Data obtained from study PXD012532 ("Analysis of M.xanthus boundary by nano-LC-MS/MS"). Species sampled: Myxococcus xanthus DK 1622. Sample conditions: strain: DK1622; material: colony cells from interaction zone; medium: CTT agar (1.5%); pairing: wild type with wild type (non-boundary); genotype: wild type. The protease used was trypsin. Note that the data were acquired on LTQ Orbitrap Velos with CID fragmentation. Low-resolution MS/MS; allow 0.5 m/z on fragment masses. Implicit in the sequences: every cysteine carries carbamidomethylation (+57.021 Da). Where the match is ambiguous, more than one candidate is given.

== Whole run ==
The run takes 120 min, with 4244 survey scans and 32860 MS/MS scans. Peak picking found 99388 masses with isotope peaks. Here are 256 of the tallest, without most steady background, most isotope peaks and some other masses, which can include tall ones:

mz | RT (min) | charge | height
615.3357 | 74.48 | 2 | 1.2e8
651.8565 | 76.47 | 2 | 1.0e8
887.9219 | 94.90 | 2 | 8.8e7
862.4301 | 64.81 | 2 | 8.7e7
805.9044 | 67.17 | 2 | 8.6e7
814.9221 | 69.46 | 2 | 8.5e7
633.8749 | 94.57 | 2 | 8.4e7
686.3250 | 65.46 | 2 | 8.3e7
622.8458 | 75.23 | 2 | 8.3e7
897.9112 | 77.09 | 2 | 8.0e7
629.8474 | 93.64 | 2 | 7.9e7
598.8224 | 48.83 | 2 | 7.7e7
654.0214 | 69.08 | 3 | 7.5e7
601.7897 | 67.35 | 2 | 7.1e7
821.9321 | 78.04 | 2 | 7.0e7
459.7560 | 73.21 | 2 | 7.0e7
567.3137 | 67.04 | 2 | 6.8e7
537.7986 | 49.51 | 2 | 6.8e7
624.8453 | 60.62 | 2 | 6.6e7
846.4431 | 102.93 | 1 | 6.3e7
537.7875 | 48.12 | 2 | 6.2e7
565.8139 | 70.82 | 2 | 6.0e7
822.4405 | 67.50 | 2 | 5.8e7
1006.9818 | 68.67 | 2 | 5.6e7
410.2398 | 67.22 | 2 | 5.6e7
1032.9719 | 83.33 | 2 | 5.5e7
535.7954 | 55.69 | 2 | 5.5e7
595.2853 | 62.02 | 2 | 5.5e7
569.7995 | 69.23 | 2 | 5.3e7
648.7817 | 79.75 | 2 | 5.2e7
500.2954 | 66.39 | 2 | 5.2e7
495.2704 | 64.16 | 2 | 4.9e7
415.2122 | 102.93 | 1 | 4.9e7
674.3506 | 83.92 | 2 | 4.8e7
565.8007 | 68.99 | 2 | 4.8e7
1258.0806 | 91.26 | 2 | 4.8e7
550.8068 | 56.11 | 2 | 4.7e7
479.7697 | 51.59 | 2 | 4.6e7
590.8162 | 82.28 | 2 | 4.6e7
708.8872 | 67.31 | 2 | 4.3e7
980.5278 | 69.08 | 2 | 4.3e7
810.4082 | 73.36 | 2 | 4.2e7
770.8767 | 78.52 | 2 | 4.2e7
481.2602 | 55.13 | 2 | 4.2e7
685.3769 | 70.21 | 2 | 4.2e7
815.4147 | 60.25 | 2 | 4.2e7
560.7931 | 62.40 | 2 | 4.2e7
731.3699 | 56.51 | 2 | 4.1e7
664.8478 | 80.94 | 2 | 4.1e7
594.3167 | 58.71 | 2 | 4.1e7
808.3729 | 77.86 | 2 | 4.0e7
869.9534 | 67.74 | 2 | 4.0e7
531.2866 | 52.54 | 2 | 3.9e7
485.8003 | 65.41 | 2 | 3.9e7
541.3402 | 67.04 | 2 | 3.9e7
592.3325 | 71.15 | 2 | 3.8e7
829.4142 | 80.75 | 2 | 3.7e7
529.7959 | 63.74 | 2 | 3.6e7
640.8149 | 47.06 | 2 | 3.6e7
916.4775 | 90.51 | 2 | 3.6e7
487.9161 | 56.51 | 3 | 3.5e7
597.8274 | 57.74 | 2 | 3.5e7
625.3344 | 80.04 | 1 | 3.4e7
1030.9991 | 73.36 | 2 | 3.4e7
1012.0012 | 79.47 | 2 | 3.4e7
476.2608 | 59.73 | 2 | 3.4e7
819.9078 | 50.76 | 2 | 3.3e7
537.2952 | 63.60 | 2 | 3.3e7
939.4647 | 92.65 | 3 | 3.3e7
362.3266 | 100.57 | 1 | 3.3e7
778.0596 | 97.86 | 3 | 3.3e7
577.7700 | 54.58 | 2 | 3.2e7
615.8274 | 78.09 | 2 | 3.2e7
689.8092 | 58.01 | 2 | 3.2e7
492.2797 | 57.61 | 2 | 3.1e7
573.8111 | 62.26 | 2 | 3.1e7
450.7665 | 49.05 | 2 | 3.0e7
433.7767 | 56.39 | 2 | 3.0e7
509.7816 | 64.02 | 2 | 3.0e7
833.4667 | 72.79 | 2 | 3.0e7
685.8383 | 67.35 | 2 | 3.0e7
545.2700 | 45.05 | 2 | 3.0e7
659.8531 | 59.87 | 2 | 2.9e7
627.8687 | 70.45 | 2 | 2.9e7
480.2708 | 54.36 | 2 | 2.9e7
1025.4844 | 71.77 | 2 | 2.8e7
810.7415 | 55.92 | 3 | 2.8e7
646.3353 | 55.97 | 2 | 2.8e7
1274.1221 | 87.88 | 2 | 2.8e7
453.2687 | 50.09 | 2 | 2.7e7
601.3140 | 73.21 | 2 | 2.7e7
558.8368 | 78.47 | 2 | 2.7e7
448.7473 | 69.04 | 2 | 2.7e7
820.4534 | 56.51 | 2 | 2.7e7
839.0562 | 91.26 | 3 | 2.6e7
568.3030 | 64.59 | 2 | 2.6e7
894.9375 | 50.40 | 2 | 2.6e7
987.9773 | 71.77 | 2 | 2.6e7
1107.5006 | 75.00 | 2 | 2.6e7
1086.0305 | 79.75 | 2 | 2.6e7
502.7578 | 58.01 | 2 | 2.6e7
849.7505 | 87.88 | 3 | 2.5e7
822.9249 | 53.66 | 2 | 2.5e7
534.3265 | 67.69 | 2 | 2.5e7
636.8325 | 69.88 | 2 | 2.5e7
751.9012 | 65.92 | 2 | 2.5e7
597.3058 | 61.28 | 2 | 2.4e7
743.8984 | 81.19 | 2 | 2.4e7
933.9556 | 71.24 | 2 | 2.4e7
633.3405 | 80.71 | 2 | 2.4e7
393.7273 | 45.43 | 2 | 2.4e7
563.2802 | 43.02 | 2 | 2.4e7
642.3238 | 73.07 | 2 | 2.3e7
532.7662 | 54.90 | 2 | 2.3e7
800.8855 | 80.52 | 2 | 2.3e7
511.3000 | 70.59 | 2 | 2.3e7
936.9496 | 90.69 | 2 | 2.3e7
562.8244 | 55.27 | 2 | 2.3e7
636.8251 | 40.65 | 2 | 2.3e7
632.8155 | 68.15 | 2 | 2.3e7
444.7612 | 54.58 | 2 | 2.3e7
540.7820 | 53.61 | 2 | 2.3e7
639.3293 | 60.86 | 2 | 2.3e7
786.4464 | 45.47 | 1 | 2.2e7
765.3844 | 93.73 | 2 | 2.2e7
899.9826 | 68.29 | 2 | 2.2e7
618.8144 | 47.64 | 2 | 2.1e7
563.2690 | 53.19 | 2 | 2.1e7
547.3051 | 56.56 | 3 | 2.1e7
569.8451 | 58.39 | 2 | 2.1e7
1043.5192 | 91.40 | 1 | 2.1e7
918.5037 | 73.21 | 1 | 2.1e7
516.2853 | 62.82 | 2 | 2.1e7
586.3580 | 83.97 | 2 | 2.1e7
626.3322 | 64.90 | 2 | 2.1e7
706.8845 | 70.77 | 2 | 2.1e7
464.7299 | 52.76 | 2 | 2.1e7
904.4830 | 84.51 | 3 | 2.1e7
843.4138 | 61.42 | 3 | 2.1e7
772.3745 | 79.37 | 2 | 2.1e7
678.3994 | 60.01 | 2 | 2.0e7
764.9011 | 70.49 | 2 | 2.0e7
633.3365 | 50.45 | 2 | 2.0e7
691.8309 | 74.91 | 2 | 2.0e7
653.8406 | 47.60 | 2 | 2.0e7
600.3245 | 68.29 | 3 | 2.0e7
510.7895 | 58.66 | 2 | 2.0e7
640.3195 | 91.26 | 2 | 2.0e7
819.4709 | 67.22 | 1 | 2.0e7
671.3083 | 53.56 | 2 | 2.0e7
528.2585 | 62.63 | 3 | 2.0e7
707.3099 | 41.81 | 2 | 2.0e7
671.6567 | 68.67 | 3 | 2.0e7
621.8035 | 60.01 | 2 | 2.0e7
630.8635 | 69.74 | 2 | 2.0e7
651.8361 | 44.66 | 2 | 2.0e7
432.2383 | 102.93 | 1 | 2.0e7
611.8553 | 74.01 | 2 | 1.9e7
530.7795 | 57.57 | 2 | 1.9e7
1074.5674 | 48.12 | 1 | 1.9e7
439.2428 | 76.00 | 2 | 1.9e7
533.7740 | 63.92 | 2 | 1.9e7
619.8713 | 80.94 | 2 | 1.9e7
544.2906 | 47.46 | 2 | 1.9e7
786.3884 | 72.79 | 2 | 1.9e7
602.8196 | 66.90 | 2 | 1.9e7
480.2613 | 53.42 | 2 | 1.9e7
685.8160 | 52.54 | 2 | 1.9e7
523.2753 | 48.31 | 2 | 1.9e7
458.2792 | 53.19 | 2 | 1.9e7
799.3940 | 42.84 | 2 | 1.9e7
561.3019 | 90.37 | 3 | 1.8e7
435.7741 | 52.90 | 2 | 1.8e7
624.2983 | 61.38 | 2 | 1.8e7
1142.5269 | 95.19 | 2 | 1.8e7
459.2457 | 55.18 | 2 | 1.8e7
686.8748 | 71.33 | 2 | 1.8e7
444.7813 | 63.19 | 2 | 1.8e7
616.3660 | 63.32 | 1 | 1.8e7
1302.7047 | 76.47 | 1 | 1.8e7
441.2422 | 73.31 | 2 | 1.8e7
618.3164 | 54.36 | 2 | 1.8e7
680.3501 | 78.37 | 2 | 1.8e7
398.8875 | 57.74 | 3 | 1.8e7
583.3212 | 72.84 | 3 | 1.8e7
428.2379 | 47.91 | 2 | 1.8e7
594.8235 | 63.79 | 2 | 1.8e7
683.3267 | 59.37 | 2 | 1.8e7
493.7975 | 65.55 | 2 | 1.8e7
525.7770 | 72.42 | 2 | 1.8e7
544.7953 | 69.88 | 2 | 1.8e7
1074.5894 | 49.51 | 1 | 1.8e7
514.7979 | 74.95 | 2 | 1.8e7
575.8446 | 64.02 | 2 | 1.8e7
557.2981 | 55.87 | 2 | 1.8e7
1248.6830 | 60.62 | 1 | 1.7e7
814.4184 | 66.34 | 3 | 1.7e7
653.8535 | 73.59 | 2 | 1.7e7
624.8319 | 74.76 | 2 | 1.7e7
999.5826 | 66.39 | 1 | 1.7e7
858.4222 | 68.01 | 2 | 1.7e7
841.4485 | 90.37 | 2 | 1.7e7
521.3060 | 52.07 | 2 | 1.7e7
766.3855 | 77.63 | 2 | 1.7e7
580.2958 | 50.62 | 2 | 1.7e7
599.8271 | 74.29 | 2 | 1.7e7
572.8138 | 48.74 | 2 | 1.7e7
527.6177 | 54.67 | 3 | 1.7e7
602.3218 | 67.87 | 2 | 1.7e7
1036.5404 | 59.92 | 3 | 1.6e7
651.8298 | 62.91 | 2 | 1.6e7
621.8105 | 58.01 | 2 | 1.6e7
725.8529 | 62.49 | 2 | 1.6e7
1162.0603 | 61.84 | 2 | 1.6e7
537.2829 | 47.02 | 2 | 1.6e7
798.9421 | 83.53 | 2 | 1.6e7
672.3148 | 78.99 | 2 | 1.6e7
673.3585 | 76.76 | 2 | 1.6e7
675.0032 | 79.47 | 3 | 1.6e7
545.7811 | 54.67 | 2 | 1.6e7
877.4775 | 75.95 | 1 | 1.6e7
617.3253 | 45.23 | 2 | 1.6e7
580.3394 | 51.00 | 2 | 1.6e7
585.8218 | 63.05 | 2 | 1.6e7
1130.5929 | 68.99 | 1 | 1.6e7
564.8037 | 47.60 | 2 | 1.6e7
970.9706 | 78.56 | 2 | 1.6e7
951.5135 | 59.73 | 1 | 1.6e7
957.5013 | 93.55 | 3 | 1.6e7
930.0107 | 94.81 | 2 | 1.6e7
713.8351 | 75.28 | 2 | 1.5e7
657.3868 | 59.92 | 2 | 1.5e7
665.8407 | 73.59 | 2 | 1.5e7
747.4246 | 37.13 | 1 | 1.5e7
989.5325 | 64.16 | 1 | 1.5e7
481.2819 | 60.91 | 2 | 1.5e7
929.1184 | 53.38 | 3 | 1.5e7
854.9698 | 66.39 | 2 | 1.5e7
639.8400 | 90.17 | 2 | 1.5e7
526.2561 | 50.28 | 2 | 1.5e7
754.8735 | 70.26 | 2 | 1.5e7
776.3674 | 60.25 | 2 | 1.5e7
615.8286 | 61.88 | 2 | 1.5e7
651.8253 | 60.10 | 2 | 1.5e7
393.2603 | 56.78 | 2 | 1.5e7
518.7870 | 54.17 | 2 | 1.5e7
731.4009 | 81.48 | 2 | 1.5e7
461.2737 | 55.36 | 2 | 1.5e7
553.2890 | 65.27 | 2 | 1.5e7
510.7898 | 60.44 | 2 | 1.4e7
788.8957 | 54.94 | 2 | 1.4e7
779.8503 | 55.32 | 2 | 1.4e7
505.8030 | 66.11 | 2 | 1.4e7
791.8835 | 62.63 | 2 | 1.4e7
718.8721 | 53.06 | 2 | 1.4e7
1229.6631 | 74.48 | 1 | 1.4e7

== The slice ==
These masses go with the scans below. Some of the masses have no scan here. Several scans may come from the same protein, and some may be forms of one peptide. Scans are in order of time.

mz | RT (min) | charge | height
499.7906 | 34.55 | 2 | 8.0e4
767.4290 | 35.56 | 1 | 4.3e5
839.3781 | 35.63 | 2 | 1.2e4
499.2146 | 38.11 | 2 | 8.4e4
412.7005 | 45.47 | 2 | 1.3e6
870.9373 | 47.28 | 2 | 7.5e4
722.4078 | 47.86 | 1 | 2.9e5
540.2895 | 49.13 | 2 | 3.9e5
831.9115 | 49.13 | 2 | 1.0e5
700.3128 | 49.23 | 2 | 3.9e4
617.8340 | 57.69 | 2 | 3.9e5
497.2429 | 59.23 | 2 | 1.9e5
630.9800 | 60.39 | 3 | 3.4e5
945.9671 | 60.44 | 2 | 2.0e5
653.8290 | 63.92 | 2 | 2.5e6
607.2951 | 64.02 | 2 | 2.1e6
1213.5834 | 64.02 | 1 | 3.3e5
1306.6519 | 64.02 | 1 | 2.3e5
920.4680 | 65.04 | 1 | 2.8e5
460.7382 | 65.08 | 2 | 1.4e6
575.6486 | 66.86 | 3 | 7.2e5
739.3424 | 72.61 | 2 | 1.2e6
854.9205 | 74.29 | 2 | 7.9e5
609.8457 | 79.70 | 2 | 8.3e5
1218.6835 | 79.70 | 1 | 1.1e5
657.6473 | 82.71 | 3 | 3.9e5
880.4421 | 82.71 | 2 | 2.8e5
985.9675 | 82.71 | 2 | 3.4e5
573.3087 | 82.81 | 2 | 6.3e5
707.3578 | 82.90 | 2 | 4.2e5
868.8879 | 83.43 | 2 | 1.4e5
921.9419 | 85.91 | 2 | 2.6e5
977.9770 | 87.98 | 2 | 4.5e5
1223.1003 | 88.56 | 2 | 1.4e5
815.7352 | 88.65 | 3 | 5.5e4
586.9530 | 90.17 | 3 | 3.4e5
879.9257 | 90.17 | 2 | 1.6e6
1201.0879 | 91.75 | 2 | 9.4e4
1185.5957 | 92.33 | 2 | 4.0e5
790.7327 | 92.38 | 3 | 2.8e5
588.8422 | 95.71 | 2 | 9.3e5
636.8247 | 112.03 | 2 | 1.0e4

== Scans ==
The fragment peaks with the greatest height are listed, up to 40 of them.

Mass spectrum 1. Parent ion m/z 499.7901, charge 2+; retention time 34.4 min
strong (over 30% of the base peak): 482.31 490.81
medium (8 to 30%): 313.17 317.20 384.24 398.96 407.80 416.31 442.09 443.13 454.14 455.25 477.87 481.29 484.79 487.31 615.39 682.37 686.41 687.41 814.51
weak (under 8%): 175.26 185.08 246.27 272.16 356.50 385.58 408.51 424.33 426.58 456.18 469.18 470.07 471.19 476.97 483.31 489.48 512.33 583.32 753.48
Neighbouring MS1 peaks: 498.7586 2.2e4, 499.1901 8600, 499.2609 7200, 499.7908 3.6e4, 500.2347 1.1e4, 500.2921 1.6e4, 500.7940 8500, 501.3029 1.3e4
Peak labels:
175.26  y1 +R
246.27  y2 +A
317.20  y3 +A
416.31  y4 +V
487.31  y5 +A
615.39  y6 +Q
686.41  y7 +A
814.51  y8 +Q
407.80  y8++
185.08  b2 +IA
313.17  b3 +Q
384.24  b4 +A
512.33  b5 +Q
583.32  b6 +A
682.37  b7 +V
753.48  b8 +A
490.81  parent-H2O++
687.41  y7 iso1
Peptide: IAQAQAVAAR
Est. probability: 99%
From: Oxidoreductase aldo/keto reductase family (MXAN_0678, Q1DEH7)

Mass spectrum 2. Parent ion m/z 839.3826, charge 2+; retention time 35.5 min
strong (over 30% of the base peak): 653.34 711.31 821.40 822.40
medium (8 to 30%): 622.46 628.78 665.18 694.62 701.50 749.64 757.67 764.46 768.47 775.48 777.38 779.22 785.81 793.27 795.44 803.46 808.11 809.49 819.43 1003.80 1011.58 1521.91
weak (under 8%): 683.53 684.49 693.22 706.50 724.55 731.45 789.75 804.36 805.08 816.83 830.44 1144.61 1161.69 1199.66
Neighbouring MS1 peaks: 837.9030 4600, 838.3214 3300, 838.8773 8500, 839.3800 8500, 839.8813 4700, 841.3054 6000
Peak labels:
1011.58  y10
1199.66  y12 +TS
701.50  y14++ +TT
1161.69  b11
711.31  b14++ +TTG
1521.91  b15 +T
1144.61  b11-NH3
775.48  a7
803.46  y8 or b7
Peptide: FQTTTSHAESATTGTH isolated at M+1
Est. probability: 99%
From: NADH:ubiquinone reductase (non-electrogenic) (MXAN_1442, Q1DCC4)

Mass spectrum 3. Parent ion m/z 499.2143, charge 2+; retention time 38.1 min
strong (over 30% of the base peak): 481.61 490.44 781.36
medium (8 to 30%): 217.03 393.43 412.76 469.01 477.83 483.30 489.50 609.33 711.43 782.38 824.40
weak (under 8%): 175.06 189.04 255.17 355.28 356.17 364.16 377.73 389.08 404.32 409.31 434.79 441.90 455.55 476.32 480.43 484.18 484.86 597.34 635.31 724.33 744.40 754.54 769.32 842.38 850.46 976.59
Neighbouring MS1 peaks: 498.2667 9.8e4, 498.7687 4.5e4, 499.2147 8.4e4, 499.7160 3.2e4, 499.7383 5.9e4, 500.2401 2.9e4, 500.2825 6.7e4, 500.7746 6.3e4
Peak labels:
175.06  y1 +R
393.43  y3 +AF
609.33  y5 +SE
724.33  y6 +D
781.36  y7 +G
217.03  b2 +SE
389.08  b4 +GD
476.32  b5 +S
189.04  a2
490.44  parent-H2O++
782.38  y7 iso1
Peptide: SEGDSEAFR
Est. probability: 99%
From: Glucose-6-phosphate 1-dehydrogenase (zwf, Q1DDQ9)

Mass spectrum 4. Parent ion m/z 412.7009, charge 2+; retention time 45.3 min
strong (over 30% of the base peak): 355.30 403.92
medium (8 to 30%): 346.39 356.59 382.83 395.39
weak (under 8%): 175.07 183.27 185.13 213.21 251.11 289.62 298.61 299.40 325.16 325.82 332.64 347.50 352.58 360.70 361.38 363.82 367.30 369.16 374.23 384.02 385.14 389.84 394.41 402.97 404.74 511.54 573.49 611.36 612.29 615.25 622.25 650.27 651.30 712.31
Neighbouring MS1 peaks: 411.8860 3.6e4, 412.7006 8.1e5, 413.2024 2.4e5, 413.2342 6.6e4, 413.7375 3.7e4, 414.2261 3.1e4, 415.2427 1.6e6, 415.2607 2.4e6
Peak labels: nothing assigned
Peptide: no reliable match

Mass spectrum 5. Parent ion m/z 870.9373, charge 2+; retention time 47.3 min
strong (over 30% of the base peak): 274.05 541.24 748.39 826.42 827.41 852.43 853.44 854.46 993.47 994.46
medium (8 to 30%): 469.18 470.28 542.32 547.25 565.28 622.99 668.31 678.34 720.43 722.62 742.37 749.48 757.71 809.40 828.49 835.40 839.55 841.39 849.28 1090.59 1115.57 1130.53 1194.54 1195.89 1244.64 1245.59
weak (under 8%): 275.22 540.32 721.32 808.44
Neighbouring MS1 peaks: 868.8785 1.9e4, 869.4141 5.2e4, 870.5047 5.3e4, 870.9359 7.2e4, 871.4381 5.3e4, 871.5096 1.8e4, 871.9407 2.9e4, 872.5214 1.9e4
Peak labels:
547.25  y5
993.47  y9
1130.53  y10 +H
1244.64  y12 +GG
622.99  y12++
722.62  y14++ +AQ
757.71  y15++ +A
748.39  b8
540.32  b11++ +PAY
1194.54  b12 +D
808.44  y7-NH3
827.41  b9-H2O
469.18  a5
720.43  a8
749.48  b8 iso1
994.46  y9 iso1
1245.59  y12 iso1
Peptide: LLAAQGGHPAYDEATAR
Est. probability: 90%
From: Acyl-CoA dehydrogenase (MXAN_7311, Q1CVZ9)

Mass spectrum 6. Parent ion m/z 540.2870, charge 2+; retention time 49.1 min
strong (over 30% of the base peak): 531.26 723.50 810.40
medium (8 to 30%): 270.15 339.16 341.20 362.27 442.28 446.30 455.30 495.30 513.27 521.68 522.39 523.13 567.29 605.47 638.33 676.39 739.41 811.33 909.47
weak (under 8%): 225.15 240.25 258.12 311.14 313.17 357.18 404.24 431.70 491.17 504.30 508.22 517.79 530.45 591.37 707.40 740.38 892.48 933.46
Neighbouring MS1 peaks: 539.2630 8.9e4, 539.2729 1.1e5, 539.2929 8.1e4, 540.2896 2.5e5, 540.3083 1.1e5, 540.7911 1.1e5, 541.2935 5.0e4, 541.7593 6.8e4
Peak labels:
404.24  y3 +EQK
567.29  y4 +Y
638.33  y5 +A
739.41  y6 +T
810.40  y7 +A
909.47  y8 +V
455.30  y8++
270.15  b3 +GLV
341.20  b4 +A
442.28  b5 +T
513.27  b6 +A
676.39  b7 +Y
933.46  b9 +EQ
258.12  y2-NH3
892.48  y8-NH3
446.30  y8-H2O++
495.30  b6-H2O
313.17  a4
531.26  parent-H2O++
740.38  y6 iso1
811.33  y7 iso1
Peptide: GLVATAYEQK
Est. probability: 99%
From: Acyl-CoA dehydrogenase (MXAN_3978, Q1D5B5)

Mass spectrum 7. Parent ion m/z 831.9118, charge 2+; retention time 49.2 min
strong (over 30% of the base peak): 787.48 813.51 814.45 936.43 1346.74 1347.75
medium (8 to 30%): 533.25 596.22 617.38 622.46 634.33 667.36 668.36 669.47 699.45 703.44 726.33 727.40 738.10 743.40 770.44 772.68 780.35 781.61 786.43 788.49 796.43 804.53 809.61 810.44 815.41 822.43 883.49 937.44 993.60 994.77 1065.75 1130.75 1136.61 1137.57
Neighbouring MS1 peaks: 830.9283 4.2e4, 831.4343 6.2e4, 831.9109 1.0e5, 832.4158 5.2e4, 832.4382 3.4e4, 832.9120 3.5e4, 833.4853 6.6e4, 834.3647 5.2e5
Peak labels:
533.25  y4
780.35  y6 +SC
936.43  y8 +GV
1136.61  y10 +SI
1346.74  y12 +PI
738.10  y13++ +K
781.61  y14++ +S
727.40  b7
883.49  b9 +GV
1130.75  b11 +SC
699.45  a7
937.44  y8 iso1
1137.57  y10 iso1
1347.75  y12 iso1
Peptide: TSKPISIGVSCPECK
Est. probability: 99%
From: DNA topoisomerase 1 (topA, Q1D812)

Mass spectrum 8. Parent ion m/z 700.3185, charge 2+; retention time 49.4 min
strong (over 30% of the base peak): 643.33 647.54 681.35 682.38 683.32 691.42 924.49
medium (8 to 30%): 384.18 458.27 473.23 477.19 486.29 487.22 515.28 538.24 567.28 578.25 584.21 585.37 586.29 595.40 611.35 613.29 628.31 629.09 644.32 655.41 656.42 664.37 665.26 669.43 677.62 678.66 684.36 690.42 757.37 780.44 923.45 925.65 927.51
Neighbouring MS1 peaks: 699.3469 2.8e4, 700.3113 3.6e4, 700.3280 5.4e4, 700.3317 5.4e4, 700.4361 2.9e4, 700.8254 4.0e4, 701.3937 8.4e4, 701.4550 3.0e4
Peak labels:
643.33  y5
780.44  y6 +H
927.51  y7 +F
473.23  b4
757.37  b6 +FH
458.27  y3-NH3
691.42  parent-H2O++
644.32  y5 iso1
Peptide: DEVEFHPAYHR
Est. probability: 99%
From: Acyl-CoA dehydrogenase (MXAN_7311, Q1CVZ9)

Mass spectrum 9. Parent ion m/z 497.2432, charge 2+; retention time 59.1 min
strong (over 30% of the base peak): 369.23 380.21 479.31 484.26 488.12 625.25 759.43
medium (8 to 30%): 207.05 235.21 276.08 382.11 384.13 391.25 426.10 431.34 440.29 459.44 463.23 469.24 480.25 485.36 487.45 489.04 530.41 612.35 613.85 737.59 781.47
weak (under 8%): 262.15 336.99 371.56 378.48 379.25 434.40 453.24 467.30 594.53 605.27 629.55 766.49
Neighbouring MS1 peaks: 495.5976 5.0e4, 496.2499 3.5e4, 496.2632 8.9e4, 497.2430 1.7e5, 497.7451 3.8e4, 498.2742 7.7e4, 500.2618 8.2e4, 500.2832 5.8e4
Peak labels:
369.23  y3 +PPR
484.26  y4 +D
612.35  y5 +Q
759.43  y6 +F
380.21  y6++
235.21  b2 +SF
382.11  b3 +F
625.25  b5 +QD
467.30  y4-NH3
207.05  a2
488.12  parent-H2O++
485.36  y4 iso1
Peptide: SFFQDPPR
Est. probability: 99%
From: Acyl-CoA dehydrogenase (MXAN_3978, Q1D5B5)

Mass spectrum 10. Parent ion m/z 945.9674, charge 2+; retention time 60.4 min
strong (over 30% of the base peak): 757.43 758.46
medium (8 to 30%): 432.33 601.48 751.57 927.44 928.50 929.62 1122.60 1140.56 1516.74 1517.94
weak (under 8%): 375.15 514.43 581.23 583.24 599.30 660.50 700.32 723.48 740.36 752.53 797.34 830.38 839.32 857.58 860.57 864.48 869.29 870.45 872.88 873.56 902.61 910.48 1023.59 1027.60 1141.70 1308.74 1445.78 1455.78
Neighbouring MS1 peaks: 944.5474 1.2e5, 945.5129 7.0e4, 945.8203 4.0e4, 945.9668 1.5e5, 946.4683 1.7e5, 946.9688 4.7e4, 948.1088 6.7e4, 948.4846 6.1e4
Peak labels:
375.15  y3 +PMQ
583.24  y5 +HA
751.57  y7 +PA
864.48  y8 +L
1455.78  y14
1027.60  b11
514.43  b11++
1140.56  b12 +L
1308.74  b14 +PA
1445.78  b15 +H
723.48  b15++
1516.74  b16 +A
1122.60  b12-H2O
752.53  y7 iso1
1141.70  b12 iso1
1517.94  b16 iso1
Peptide: LGGAHGQTFGTLPAHAPMQ
Est. probability: 99%
From: Acyl-CoA dehydrogenase (MXAN_7311, Q1CVZ9)

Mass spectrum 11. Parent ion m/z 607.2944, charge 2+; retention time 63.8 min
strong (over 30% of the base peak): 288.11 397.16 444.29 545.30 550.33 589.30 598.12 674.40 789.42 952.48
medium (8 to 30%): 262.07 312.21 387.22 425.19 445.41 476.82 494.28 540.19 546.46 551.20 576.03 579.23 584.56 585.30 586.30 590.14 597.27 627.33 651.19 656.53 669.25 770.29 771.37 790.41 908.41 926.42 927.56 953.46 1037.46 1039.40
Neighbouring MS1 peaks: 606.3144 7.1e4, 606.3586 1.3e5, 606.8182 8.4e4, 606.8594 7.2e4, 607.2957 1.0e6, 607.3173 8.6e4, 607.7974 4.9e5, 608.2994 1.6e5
Peak labels:
288.11  y2 +IR
387.22  y3 +V
444.29  y4 +G
545.30  y5 +T
674.40  y6 +E
789.42  y7 +D
952.48  y8 +Y
476.82  y8++
550.33  y9++ +F
262.07  b3 +GGF
425.19  b4 +Y
540.19  b5 +D
669.25  b6 +E
770.29  b7 +T
926.42  b9 +GV
1039.40  b10 +I
651.19  b6-H2O
908.41  b9-H2O
397.16  a4
598.12  parent-H2O++
445.41  y4 iso1
546.46  y5 iso1
790.41  y7 iso1
927.56  b9 iso1
953.46  y8 iso1
Peptide: GGFYDETGVIR
Est. probability: 99%
From: Glucose-6-phosphate 1-dehydrogenase (zwf, Q1DDQ9)

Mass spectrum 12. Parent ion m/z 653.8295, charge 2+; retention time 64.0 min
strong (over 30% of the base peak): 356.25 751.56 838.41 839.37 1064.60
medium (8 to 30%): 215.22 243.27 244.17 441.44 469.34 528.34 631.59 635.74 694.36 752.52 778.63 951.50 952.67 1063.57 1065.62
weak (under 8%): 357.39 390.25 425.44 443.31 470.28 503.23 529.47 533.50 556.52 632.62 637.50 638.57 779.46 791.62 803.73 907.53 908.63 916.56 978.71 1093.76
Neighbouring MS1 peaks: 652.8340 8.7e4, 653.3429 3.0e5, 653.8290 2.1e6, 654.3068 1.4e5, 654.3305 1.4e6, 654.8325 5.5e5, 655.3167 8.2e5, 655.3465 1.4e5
Peak labels:
637.50  y5
694.36  y6 +G
751.56  y7 +G
838.41  y8 +S
951.50  y9 +I
1064.60  y10 +L
243.27  b2 +LE
356.25  b3 +L
469.34  b4 +I
556.52  b5 +S
1063.57  b10
215.22  a2
441.44  a4
528.34  a5
357.39  b3 iso1
470.28  b4 iso1
752.52  y7 iso1
839.37  y8 iso1
952.67  y9 iso1
1065.62  y10 iso1
Peptide: LELISGGYDDPK
Est. probability: 99%
From: Glucose-6-phosphate 1-dehydrogenase (zwf, Q1DDQ9)

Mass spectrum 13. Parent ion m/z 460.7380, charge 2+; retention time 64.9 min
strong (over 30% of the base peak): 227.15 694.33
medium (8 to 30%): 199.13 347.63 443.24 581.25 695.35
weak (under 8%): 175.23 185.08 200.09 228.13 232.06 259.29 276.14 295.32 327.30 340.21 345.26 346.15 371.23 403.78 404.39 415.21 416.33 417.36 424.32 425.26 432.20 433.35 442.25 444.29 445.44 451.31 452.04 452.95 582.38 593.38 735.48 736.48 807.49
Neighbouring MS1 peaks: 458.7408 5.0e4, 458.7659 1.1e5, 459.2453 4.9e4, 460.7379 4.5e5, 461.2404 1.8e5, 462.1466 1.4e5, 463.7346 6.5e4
Peak labels:
175.23  y1 +R
581.25  y4 +DCM
694.33  y5 +L
347.63  y5++
807.49  y6 +L
404.39  y6++
227.15  b2 +LL
340.21  b3 +L
199.13  a2
582.38  y4 iso1
695.35  y5 iso1
Peptide: LLLDCMR
Est. probability: 95%
From: Glucose-6-phosphate 1-dehydrogenase (zwf, Q1DDQ9)

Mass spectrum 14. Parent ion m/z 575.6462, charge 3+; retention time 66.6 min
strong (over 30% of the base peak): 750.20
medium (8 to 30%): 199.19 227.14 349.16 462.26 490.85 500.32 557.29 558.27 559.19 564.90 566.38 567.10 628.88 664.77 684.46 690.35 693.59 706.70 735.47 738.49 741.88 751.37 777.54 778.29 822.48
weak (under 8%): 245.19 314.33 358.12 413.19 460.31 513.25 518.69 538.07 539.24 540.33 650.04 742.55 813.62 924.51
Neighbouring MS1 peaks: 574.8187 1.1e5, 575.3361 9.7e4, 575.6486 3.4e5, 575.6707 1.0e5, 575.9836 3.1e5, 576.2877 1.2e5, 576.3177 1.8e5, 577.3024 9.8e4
Peak labels:
462.26  y4
690.35  y6 +DL
564.90  y10++
628.88  y11++ +K
693.59  y12++ +E
750.20  y13++ +I
500.32  y13+++
538.07  y14+++ +I
227.14  b2 +LI
518.69  b9++
557.29  y5-H2O
558.27  y5-NH3
684.46  y12-H2O++
567.10  b10-H2O++
199.19  a2
559.19  y5-NH3 iso1
Peptide: LIIEKPFGHDLESAR
Est. probability: 90%
From: Glucose-6-phosphate 1-dehydrogenase (zwf, Q1DDQ9)

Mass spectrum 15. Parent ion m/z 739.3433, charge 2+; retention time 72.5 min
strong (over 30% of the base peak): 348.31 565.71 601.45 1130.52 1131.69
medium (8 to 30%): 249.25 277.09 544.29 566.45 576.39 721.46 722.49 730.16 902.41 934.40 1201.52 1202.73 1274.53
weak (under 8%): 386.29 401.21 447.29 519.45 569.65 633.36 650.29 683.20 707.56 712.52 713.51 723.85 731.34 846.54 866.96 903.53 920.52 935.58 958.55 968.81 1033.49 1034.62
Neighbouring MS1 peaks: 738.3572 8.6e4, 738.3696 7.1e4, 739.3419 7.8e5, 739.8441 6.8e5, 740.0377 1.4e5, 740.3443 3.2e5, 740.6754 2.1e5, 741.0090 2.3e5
Peak labels:
447.29  y4
544.29  y5 +P
902.41  y8 +GDW
1033.49  y9 +M
1130.52  y10 +P
565.71  y10++
1201.52  y11 +A
601.45  y11++
277.09  b2 +LY
348.31  b3 +A
576.39  b5 +PM
633.36  b6 +G
934.40  b8 +DW
1274.53  b11 +PNE
249.25  a2
903.53  y8 iso1
935.58  b8 iso1
1034.62  y9 iso1
1131.69  y10 iso1
Peptide: LYAPMGDWPNEGK
Est. probability: 99%
From: Oxidoreductase aldo/keto reductase family (MXAN_0678, Q1DEH7)

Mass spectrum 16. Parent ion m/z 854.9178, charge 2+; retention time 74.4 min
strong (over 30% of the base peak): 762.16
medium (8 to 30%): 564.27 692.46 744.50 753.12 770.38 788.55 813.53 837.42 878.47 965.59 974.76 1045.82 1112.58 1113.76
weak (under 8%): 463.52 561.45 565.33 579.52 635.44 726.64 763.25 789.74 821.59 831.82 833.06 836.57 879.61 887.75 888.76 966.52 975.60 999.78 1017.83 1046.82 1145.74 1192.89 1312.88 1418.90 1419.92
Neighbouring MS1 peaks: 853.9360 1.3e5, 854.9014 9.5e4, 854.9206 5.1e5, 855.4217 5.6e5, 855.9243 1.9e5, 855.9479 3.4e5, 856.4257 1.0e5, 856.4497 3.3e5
Peak labels:
463.52  y3 +CQR
564.27  y4 +T
635.44  y5 +A
692.46  y6 +G
821.59  y7 +E
878.47  y8 +G
965.59  y9 +S
1112.58  y10 +F
762.16  y14++
744.50  b7
888.76  b9 +SG
1017.83  b10 +E
1145.74  b12 +GA
753.12  y14-H2O++
579.52  b6-H2O
726.64  b7-H2O
813.53  b8-H2O
999.78  b10-H2O
565.33  y4 iso1
879.61  y8 iso1
966.52  y9 iso1
1113.76  y10 iso1
Peptide: SVPISLFSGEGATCQR
Est. probability: 99%
From: Glucose-6-phosphate 1-dehydrogenase (zwf, Q1DDQ9)

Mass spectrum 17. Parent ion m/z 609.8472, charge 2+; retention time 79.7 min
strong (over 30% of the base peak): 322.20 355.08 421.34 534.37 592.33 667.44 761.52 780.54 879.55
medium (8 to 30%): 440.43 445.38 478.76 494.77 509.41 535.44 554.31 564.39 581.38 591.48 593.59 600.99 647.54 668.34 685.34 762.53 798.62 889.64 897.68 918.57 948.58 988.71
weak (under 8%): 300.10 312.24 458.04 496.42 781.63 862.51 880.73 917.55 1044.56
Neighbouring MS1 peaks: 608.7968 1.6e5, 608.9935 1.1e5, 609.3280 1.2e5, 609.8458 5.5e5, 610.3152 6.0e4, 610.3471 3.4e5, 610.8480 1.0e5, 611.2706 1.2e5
Peak labels:
322.20  y2 +FR
421.34  y3 +V
534.37  y4 +L
647.54  y5 +I
761.52  y6 +N
889.64  y7 +Q
445.38  y7++
988.71  y8 +V
685.34  b6
798.62  b7 +L
897.68  b8 +V
1044.56  b9 +F
312.24  b3-H2O
440.43  b4-H2O
554.31  b5-H2O
667.44  b6-H2O
780.54  b7-H2O
879.55  b8-H2O
600.99  parent-H2O++
535.44  y4 iso1
668.34  b6-H2O iso1
762.53  y6 iso1
880.73  b8-H2O iso1
Peptide: ETVQNILVFR
Est. probability: 99%
From: Glucose-6-phosphate 1-dehydrogenase (zwf, Q1DDQ9)

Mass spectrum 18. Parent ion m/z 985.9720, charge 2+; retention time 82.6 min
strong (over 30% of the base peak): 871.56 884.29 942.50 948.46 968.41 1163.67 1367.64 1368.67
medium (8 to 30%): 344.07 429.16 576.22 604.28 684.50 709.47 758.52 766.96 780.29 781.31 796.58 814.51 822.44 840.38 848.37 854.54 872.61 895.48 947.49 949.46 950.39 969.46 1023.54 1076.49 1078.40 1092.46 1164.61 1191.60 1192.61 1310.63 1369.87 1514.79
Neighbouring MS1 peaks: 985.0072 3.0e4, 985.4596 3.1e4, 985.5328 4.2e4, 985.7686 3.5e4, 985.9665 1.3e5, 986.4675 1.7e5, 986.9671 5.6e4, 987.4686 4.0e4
Peak labels:
780.29  y6
948.46  y8 +PA
1076.49  y9 +K
1367.64  y12 +PGH
684.50  y12++
814.51  y14++ +IF
344.07  b3 +LDD
604.28  b5 +IF
895.48  b8 +PGH
1023.54  b9 +K
1191.60  b11 +PA
709.47  b13++ +PE
766.96  b14++ +D
848.37  b15++ +Y
884.29  b16++ +A
429.16  a4
576.22  a5
1514.79  y13 or b14-H2O
781.31  y6 iso1
949.46  y8 iso1
1192.61  b11 iso1
1368.67  y12 iso1
Peptide: LDDIFPGHKPAPEDYAW
Est. probability: 99%
From: Oxidoreductase aldo/keto reductase family (MXAN_0678, Q1DEH7)

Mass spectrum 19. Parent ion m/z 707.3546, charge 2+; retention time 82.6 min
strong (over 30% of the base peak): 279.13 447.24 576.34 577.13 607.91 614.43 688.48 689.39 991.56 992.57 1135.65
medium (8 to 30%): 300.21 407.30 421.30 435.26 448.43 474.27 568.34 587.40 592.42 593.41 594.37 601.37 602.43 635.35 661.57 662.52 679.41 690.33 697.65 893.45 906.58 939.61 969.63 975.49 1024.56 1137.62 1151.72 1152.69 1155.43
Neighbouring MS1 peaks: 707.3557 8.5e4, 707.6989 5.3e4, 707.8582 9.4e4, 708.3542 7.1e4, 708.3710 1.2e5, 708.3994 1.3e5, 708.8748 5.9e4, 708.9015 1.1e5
Peak labels: nothing assigned
Peptide: none found

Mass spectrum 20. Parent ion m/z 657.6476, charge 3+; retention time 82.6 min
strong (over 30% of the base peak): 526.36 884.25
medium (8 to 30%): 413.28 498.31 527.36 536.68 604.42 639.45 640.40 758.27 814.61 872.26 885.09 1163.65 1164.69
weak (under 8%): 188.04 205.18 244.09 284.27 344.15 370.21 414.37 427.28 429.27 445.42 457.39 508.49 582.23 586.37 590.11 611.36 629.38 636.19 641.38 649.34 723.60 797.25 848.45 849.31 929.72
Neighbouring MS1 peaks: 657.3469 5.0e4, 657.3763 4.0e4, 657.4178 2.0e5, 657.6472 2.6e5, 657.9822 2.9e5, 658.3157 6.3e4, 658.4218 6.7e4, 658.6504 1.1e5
The same neutral mass as scan 18, at another charge and at about the same time. Recurring here: that scan's b3, b5, b15++, b16++ and y14++.
Peak labels:
205.18  y1 +W
814.61  y14++
872.26  y15++ +D
929.72  y16++ +D
344.15  b3 +LDD
457.39  b4 +I
604.42  b5 +F
848.45  b15++
884.25  b16++ +A
586.37  b5-H2O
429.27  a4
Peptide: LDDIFPGHKPAPEDYAW
Est. probability: 99%
From: Oxidoreductase aldo/keto reductase family (MXAN_0678, Q1DEH7)

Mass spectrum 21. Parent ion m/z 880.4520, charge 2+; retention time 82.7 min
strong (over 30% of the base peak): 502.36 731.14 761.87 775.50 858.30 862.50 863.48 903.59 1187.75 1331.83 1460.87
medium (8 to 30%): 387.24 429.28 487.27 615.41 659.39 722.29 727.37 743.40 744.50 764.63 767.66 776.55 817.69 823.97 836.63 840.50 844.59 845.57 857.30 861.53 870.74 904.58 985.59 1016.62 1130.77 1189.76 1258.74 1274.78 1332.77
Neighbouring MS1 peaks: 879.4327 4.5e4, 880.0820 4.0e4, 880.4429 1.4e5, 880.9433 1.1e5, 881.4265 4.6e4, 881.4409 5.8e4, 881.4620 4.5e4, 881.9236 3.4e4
Peak labels:
387.24  y3 +VLR
502.36  y4 +D
615.41  y5 +L
775.50  y6 +C
903.59  y7 +Q
1016.62  y8 +I
1130.77  y9 +N
1187.75  y10 +G
1274.78  y11 +S
1331.83  y12 +G
1460.87  y13 +E
731.14  y13++
823.97  y14++ +W
429.28  b3 +IWE
985.59  b9
1258.74  b11 +CL
727.37  b7-NH3
840.50  b8-NH3
776.55  y6 iso1
904.58  y7 iso1
1332.77  y12 iso1
Peptide: IWEGSGNIQCLDVLR
Est. probability: 99%
From: Acyl-CoA dehydrogenase (MXAN_7311, Q1CVZ9)

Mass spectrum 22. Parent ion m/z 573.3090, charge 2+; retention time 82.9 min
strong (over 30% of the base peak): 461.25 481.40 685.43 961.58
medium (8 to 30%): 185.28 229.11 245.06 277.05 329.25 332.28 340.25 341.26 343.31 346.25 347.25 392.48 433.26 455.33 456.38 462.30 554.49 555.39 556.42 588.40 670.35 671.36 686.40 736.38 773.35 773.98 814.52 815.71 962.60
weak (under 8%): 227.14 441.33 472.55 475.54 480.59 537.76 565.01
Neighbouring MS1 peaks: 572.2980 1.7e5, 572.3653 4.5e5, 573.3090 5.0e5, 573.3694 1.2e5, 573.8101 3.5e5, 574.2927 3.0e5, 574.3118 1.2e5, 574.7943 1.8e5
Peak labels:
588.40  y4
685.43  y5 +P
343.31  y5++
814.52  y6 +E
961.58  y7 +F
481.40  y7++
537.76  y8++ +I
185.28  b2 +AI
332.28  b3 +F
461.25  b4 +E
433.26  a4
462.30  b4 iso1
686.40  y5 iso1
815.71  y6 iso1
962.60  y7 iso1
Peptide: AIFEPLWNR
Est. probability: 99%
From: Glucose-6-phosphate 1-dehydrogenase (zwf, Q1DDQ9)

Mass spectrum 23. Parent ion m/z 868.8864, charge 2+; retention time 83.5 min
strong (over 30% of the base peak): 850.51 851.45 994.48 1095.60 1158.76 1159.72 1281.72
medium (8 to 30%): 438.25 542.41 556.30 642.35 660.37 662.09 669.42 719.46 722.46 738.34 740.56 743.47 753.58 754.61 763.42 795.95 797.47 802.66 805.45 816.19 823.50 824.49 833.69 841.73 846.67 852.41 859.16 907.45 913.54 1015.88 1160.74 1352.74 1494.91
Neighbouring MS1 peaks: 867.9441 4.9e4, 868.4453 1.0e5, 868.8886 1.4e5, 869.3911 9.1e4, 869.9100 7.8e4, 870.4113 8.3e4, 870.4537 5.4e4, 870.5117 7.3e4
Peak labels:
722.46  y5
850.51  y6 +Q
907.45  y7 +G
994.48  y8 +S
1095.60  y9 +T
1281.72  y10 +W
1352.74  y11 +A
642.35  b6
743.47  b7 +T
802.66  y14-H2O++
438.25  b5-H2O
851.45  y6 iso1
Peptide: DPATAWTSGQWMTER
Est. probability: 99%
From: Acyl-CoA dehydrogenase (MXAN_3978, Q1D5B5)

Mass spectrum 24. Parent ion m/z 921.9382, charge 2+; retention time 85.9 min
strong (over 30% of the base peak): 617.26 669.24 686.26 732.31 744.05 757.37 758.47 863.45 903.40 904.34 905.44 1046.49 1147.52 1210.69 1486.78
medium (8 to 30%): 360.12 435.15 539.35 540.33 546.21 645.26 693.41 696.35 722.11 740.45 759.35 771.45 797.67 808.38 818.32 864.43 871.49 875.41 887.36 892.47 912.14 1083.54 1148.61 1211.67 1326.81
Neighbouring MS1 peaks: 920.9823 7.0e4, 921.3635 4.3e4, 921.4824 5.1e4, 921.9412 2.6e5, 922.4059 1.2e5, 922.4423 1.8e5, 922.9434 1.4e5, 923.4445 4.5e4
Peak labels:
360.12  y3 +GQR
546.21  y4 +W
617.26  y5 +A
732.31  y6 +D
1046.49  y8 +QW
1147.52  y9 +T
1486.78  y12 +PEL
744.05  y12++
808.38  y13++ +E
696.35  b6
1083.54  a9
1148.61  y9 iso1
Peptide: LNEPELTQWDAWGQR
Est. probability: 99%
From: Acyl-CoA dehydrogenase (MXAN_3978, Q1D5B5)

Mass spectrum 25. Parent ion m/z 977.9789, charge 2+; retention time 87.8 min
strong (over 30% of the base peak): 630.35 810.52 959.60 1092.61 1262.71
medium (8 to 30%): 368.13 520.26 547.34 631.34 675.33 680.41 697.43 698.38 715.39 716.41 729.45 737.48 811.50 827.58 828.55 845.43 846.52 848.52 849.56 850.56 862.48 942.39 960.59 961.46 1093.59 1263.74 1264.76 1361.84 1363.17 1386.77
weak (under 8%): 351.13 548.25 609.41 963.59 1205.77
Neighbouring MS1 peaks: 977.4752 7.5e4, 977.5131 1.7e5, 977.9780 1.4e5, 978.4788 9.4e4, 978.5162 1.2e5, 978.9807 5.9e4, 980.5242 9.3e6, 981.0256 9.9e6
Peak labels:
609.41  y5
737.48  y6 +Q
850.56  y7 +L
963.59  y8 +L
Peptide: LGNQYDDDALLQSYLAR
Est. probability: 90%
Other contenders: SLDNYVGIDEPADTIFGK isolated at M+1 [5%]
From: Acyl-CoA dehydrogenase (MXAN_3978, Q1D5B5)

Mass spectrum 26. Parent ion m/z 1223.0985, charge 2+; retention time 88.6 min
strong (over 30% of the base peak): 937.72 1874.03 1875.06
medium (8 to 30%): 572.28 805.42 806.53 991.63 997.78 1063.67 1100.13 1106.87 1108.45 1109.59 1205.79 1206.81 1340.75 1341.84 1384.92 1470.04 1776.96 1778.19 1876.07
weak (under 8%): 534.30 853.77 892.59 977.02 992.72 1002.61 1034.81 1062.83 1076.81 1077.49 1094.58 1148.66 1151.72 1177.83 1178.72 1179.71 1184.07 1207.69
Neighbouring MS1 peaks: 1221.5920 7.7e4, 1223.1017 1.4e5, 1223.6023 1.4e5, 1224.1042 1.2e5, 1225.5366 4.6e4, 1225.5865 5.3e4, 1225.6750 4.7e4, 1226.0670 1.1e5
Peak labels:
805.42  y7
991.63  y8 +W
1062.83  y9 +A
1177.83  y10 +D
1340.75  y11 +Y
1776.96  y15
1874.03  y16 +P
937.72  y16++
572.28  b5
1100.13  y19-H2O++
806.53  y7 iso1
992.72  y8 iso1
1341.84  y11 iso1
1875.06  y16 iso1
Peptide: EVTNQPPPLEYDAWTTDTVLR
Est. probability: 90%
From: Acyl-CoA dehydrogenase (MXAN_7311, Q1CVZ9)

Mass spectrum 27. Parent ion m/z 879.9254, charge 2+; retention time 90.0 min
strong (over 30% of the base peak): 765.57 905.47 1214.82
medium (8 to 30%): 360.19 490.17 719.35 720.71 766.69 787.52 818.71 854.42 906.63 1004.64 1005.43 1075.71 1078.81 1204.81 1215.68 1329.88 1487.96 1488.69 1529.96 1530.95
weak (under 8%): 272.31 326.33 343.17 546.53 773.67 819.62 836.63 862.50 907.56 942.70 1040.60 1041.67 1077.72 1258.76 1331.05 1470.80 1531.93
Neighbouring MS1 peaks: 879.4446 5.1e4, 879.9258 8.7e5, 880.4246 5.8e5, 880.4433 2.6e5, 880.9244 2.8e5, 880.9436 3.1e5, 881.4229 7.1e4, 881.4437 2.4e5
Peak labels:
272.31  y2 +PR
343.17  y3 +A
490.17  y4 +F
719.35  y6 +ND
905.47  y7 +W
1004.64  y8 +V
1075.71  y9 +A
1204.81  y10 +E
1529.96  y13 +PLD
765.57  y13++
854.42  b8
1040.60  b9 +W
1487.96  b13
326.33  y3-NH3
836.63  b8-H2O
1470.80  b13-NH3
906.63  y7 iso1
1530.95  y13 iso1
Peptide: TQPLDEAVWNDFAPR
Est. probability: 99%
From: Glucose-6-phosphate 1-dehydrogenase (zwf, Q1DDQ9)

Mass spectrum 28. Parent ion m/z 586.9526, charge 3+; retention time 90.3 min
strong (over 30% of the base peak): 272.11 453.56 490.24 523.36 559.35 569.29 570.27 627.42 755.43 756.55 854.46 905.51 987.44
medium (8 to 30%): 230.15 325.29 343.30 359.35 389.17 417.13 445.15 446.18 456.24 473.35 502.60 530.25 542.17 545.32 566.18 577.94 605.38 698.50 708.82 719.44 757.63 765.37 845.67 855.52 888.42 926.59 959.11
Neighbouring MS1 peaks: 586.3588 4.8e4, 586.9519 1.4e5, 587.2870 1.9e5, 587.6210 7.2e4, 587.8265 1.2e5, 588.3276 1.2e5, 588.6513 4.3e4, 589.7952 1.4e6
The same neutral mass as scan 27, at another charge and at about the same time. The peaks in common include scan 27's b8, y2, y3, y4, y6, y7 and y13++.
Peak labels:
272.11  y2 +PR
343.30  y3 +A
490.24  y4 +F
605.38  y5 +D
719.44  y6 +N
905.51  y7 +W
453.56  y7++
765.37  y13++
230.15  b2 +TQ
755.43  b7
854.46  b8 +V
577.94  b10++ +WN
708.82  b12++ +DF
325.29  y3-H2O
473.35  y4-NH3
888.42  y7-NH3
855.52  b8 iso1
Peptide: TQPLDEAVWNDFAPR
Est. probability: 99%
From: Glucose-6-phosphate 1-dehydrogenase (zwf, Q1DDQ9)

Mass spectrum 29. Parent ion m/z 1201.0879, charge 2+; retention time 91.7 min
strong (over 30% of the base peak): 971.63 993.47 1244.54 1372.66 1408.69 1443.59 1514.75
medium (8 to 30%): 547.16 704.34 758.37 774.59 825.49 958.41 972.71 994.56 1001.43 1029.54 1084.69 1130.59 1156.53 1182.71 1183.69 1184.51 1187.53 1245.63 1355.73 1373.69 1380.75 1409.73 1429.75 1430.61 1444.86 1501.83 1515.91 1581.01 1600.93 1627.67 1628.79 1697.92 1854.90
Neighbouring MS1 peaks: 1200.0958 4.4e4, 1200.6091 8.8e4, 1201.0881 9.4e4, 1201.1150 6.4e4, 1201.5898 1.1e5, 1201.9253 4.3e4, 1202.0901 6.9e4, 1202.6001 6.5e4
Compared with scan 5, this peptide measures about 660.30 Da heavier. Shared peaks include scan 5's y5, y9, y10 and y12. Moved by the same mass: that scan's b8 to 1408.69 (b14 here), b12 to 1854.90 (b18 here).
Peak labels:
547.16  y5
825.49  y7 +YD
993.47  y9 +PA
1130.59  y10 +H
1187.53  y11 +G
1244.54  y12 +G
1372.66  y13 +Q
1443.59  y14 +A
1514.75  y15 +A
1627.67  y16 +L
958.41  b9
1029.54  b10 +A
1408.69  b14
1854.90  b18
1380.75  a14
994.56  y9 iso1
1245.63  y12 iso1
1373.69  y13 iso1
1409.73  b14 iso1
1515.91  y15 iso1
1628.79  y16 iso1
Peptide: EALFAELLAAQGGHPAYDEATAR
Est. probability: 90%
From: Acyl-CoA dehydrogenase (MXAN_7311, Q1CVZ9)

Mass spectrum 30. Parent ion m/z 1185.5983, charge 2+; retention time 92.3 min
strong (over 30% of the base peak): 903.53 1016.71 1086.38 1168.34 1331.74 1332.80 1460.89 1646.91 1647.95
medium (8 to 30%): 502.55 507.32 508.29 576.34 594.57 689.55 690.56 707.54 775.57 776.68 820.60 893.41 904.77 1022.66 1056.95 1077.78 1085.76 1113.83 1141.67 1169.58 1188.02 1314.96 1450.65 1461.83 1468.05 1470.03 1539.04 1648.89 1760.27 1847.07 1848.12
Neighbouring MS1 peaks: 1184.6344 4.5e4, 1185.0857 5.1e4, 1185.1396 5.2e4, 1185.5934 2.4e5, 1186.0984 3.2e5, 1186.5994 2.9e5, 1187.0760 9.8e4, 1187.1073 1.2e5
Relative to scan 21, the neutral mass is about 610.29 Da heavier. The peaks in common include scan 21's y4, y6, y7, y8, y12 and y13.
Peak labels:
502.55  y4
775.57  y6 +CL
903.53  y7 +Q
1016.71  y8 +I
1331.74  y12
1460.89  y13 +E
1646.91  y14 +W
1760.27  y15 +I
1847.07  y16 +S
1086.38  y19++ +PLN
1468.05  b14
1113.83  y9-NH3
507.32  b5-NH3
707.54  b7-NH3
893.41  b8-NH3
1022.66  b9-NH3
594.57  b6-NH3 or y10++
776.68  y6 iso1
1332.80  y12 iso1
1461.83  y13 iso1
1647.95  y14 iso1
Peptide: QAPLNSIWEGSGNIQCLDVLR
Est. probability: 99%
From: Acyl-CoA dehydrogenase (MXAN_7311, Q1CVZ9)

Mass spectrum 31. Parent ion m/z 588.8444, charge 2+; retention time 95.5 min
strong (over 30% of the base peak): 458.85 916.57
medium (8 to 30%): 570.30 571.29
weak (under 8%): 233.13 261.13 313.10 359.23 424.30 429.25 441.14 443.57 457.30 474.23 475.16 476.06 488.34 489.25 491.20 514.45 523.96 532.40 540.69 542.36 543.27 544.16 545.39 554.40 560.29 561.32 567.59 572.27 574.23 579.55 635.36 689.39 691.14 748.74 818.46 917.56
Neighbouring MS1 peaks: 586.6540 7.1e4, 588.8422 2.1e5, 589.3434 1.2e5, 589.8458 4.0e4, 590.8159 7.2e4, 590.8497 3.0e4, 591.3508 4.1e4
Peak labels:
359.23  y3 +LAR
488.34  y4 +E
635.36  y5 +F
916.57  y8 +PAL
458.85  y8++
532.40  y9++ +F
261.13  b2 +LF
429.25  b4 +PA
542.36  b5 +L
689.39  b6 +F
818.46  b7 +E
233.13  a2
489.25  y4 iso1
917.56  y8 iso1
Peptide: LFPALFELAR
Est. probability: 99%
From: Glucose-6-phosphate 1-dehydrogenase (zwf, Q1DDQ9)

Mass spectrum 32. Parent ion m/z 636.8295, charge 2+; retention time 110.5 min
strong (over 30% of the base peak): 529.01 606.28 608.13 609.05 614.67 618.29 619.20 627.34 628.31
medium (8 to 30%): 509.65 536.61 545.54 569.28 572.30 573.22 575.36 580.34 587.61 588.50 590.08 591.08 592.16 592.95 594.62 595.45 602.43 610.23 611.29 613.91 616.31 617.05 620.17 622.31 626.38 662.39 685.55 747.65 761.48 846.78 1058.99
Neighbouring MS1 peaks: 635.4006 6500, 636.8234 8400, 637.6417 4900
Peak labels: nothing assigned
Peptide: not identified

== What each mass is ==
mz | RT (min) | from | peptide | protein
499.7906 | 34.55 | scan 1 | IAQAQAVAAR | Oxidoreductase aldo/keto reductase family (Q1DEH7)
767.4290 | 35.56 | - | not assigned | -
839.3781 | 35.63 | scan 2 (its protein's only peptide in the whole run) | FQTTTSHAESATTGTH isolated at M+1 | NADH:ubiquinone reductase (non-electrogenic) (Q1DCC4) (rests on one peptide)
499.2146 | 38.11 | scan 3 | SEGDSEAFR | zwf
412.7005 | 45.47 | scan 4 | not assigned | -
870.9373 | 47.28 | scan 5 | LLAAQGGHPAYDEATAR | Acyl-CoA dehydrogenase (Q1CVZ9)
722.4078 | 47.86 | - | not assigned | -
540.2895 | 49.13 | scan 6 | GLVATAYEQK | Acyl-CoA dehydrogenase (Q1D5B5)
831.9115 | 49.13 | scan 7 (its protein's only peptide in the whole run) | TSKPISIGVSCPECK | topA (rests on one peptide)
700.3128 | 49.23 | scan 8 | DEVEFHPAYHR | Acyl-CoA dehydrogenase (Q1CVZ9)
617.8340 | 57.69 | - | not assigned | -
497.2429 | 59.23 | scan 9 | SFFQDPPR | Acyl-CoA dehydrogenase (Q1D5B5)
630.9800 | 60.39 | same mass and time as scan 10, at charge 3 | LGGAHGQTFGTLPAHAPMQ | Acyl-CoA dehydrogenase (Q1CVZ9)
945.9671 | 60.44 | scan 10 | LGGAHGQTFGTLPAHAPMQ | Acyl-CoA dehydrogenase (Q1CVZ9)
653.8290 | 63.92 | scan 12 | LELISGGYDDPK | zwf
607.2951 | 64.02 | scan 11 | GGFYDETGVIR | zwf
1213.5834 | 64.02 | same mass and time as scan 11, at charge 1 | GGFYDETGVIR | zwf
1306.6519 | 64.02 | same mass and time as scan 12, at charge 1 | LELISGGYDDPK | zwf
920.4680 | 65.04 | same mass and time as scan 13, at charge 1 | LLLDCMR | zwf
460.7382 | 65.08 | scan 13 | LLLDCMR | zwf
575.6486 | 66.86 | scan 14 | LIIEKPFGHDLESAR | zwf
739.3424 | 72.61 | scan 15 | LYAPMGDWPNEGK | Oxidoreductase aldo/keto reductase family (Q1DEH7)
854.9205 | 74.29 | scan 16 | SVPISLFSGEGATCQR | zwf
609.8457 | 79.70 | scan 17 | ETVQNILVFR | zwf
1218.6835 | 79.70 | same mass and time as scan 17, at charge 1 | ETVQNILVFR | zwf
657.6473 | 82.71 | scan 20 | LDDIFPGHKPAPEDYAW | Oxidoreductase aldo/keto reductase family (Q1DEH7)
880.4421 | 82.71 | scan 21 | IWEGSGNIQCLDVLR | Acyl-CoA dehydrogenase (Q1CVZ9)
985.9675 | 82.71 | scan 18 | LDDIFPGHKPAPEDYAW | Oxidoreductase aldo/keto reductase family (Q1DEH7)
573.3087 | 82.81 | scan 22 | AIFEPLWNR | zwf
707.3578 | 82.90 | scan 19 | not assigned | -
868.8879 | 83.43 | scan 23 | DPATAWTSGQWMTER | Acyl-CoA dehydrogenase (Q1D5B5)
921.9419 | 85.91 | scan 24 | LNEPELTQWDAWGQR | Acyl-CoA dehydrogenase (Q1D5B5)
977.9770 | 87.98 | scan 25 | LGNQYDDDALLQSYLAR | Acyl-CoA dehydrogenase (Q1D5B5)
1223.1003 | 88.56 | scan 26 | EVTNQPPPLEYDAWTTDTVLR | Acyl-CoA dehydrogenase (Q1CVZ9)
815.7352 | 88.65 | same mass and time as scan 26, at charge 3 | EVTNQPPPLEYDAWTTDTVLR | Acyl-CoA dehydrogenase (Q1CVZ9)
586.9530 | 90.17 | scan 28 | TQPLDEAVWNDFAPR | zwf
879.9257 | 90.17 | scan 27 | TQPLDEAVWNDFAPR | zwf
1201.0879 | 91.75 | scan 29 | EALFAELLAAQGGHPAYDEATAR | Acyl-CoA dehydrogenase (Q1CVZ9)
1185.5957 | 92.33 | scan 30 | QAPLNSIWEGSGNIQCLDVLR | Acyl-CoA dehydrogenase (Q1CVZ9)
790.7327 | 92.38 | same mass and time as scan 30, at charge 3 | QAPLNSIWEGSGNIQCLDVLR | Acyl-CoA dehydrogenase (Q1CVZ9)
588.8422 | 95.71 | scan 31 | LFPALFELAR | zwf
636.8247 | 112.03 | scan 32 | not assigned | -

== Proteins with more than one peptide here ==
- Scans 1, 15, 18 and 20: 3 peptides of Oxidoreductase aldo/keto reductase family (MXAN_0678, Q1DEH7). These scans cover residues 86-98, 163-172 and 307-323 of its 323 residues.
- Scans 3, 11, 12, 13, 14, 16, 17, 22, 27, 28 and 31: 10 peptides of Glucose-6-phosphate 1-dehydrogenase (zwf, Q1DDQ9). These scans cover residues 44-53, 69-77, 90-116, 176-190, 215-224, 228-236, 256-266, 377-392 and 447-453 of its 514 residues.
- Scans 5, 8, 10, 21, 26, 29 and 30: 7 peptides of Acyl-CoA dehydrogenase (MXAN_7311, Q1CVZ9). These scans cover residues 15-35, 86-96, 428-448, 458-480 and 528-546 of its 558 residues.
- Scans 6, 9, 23, 24 and 25: 5 peptides of Acyl-CoA dehydrogenase (MXAN_3978, Q1D5B5). These scans cover residues 2-26, 60-74, 95-104 and 161-175 of its 553 residues.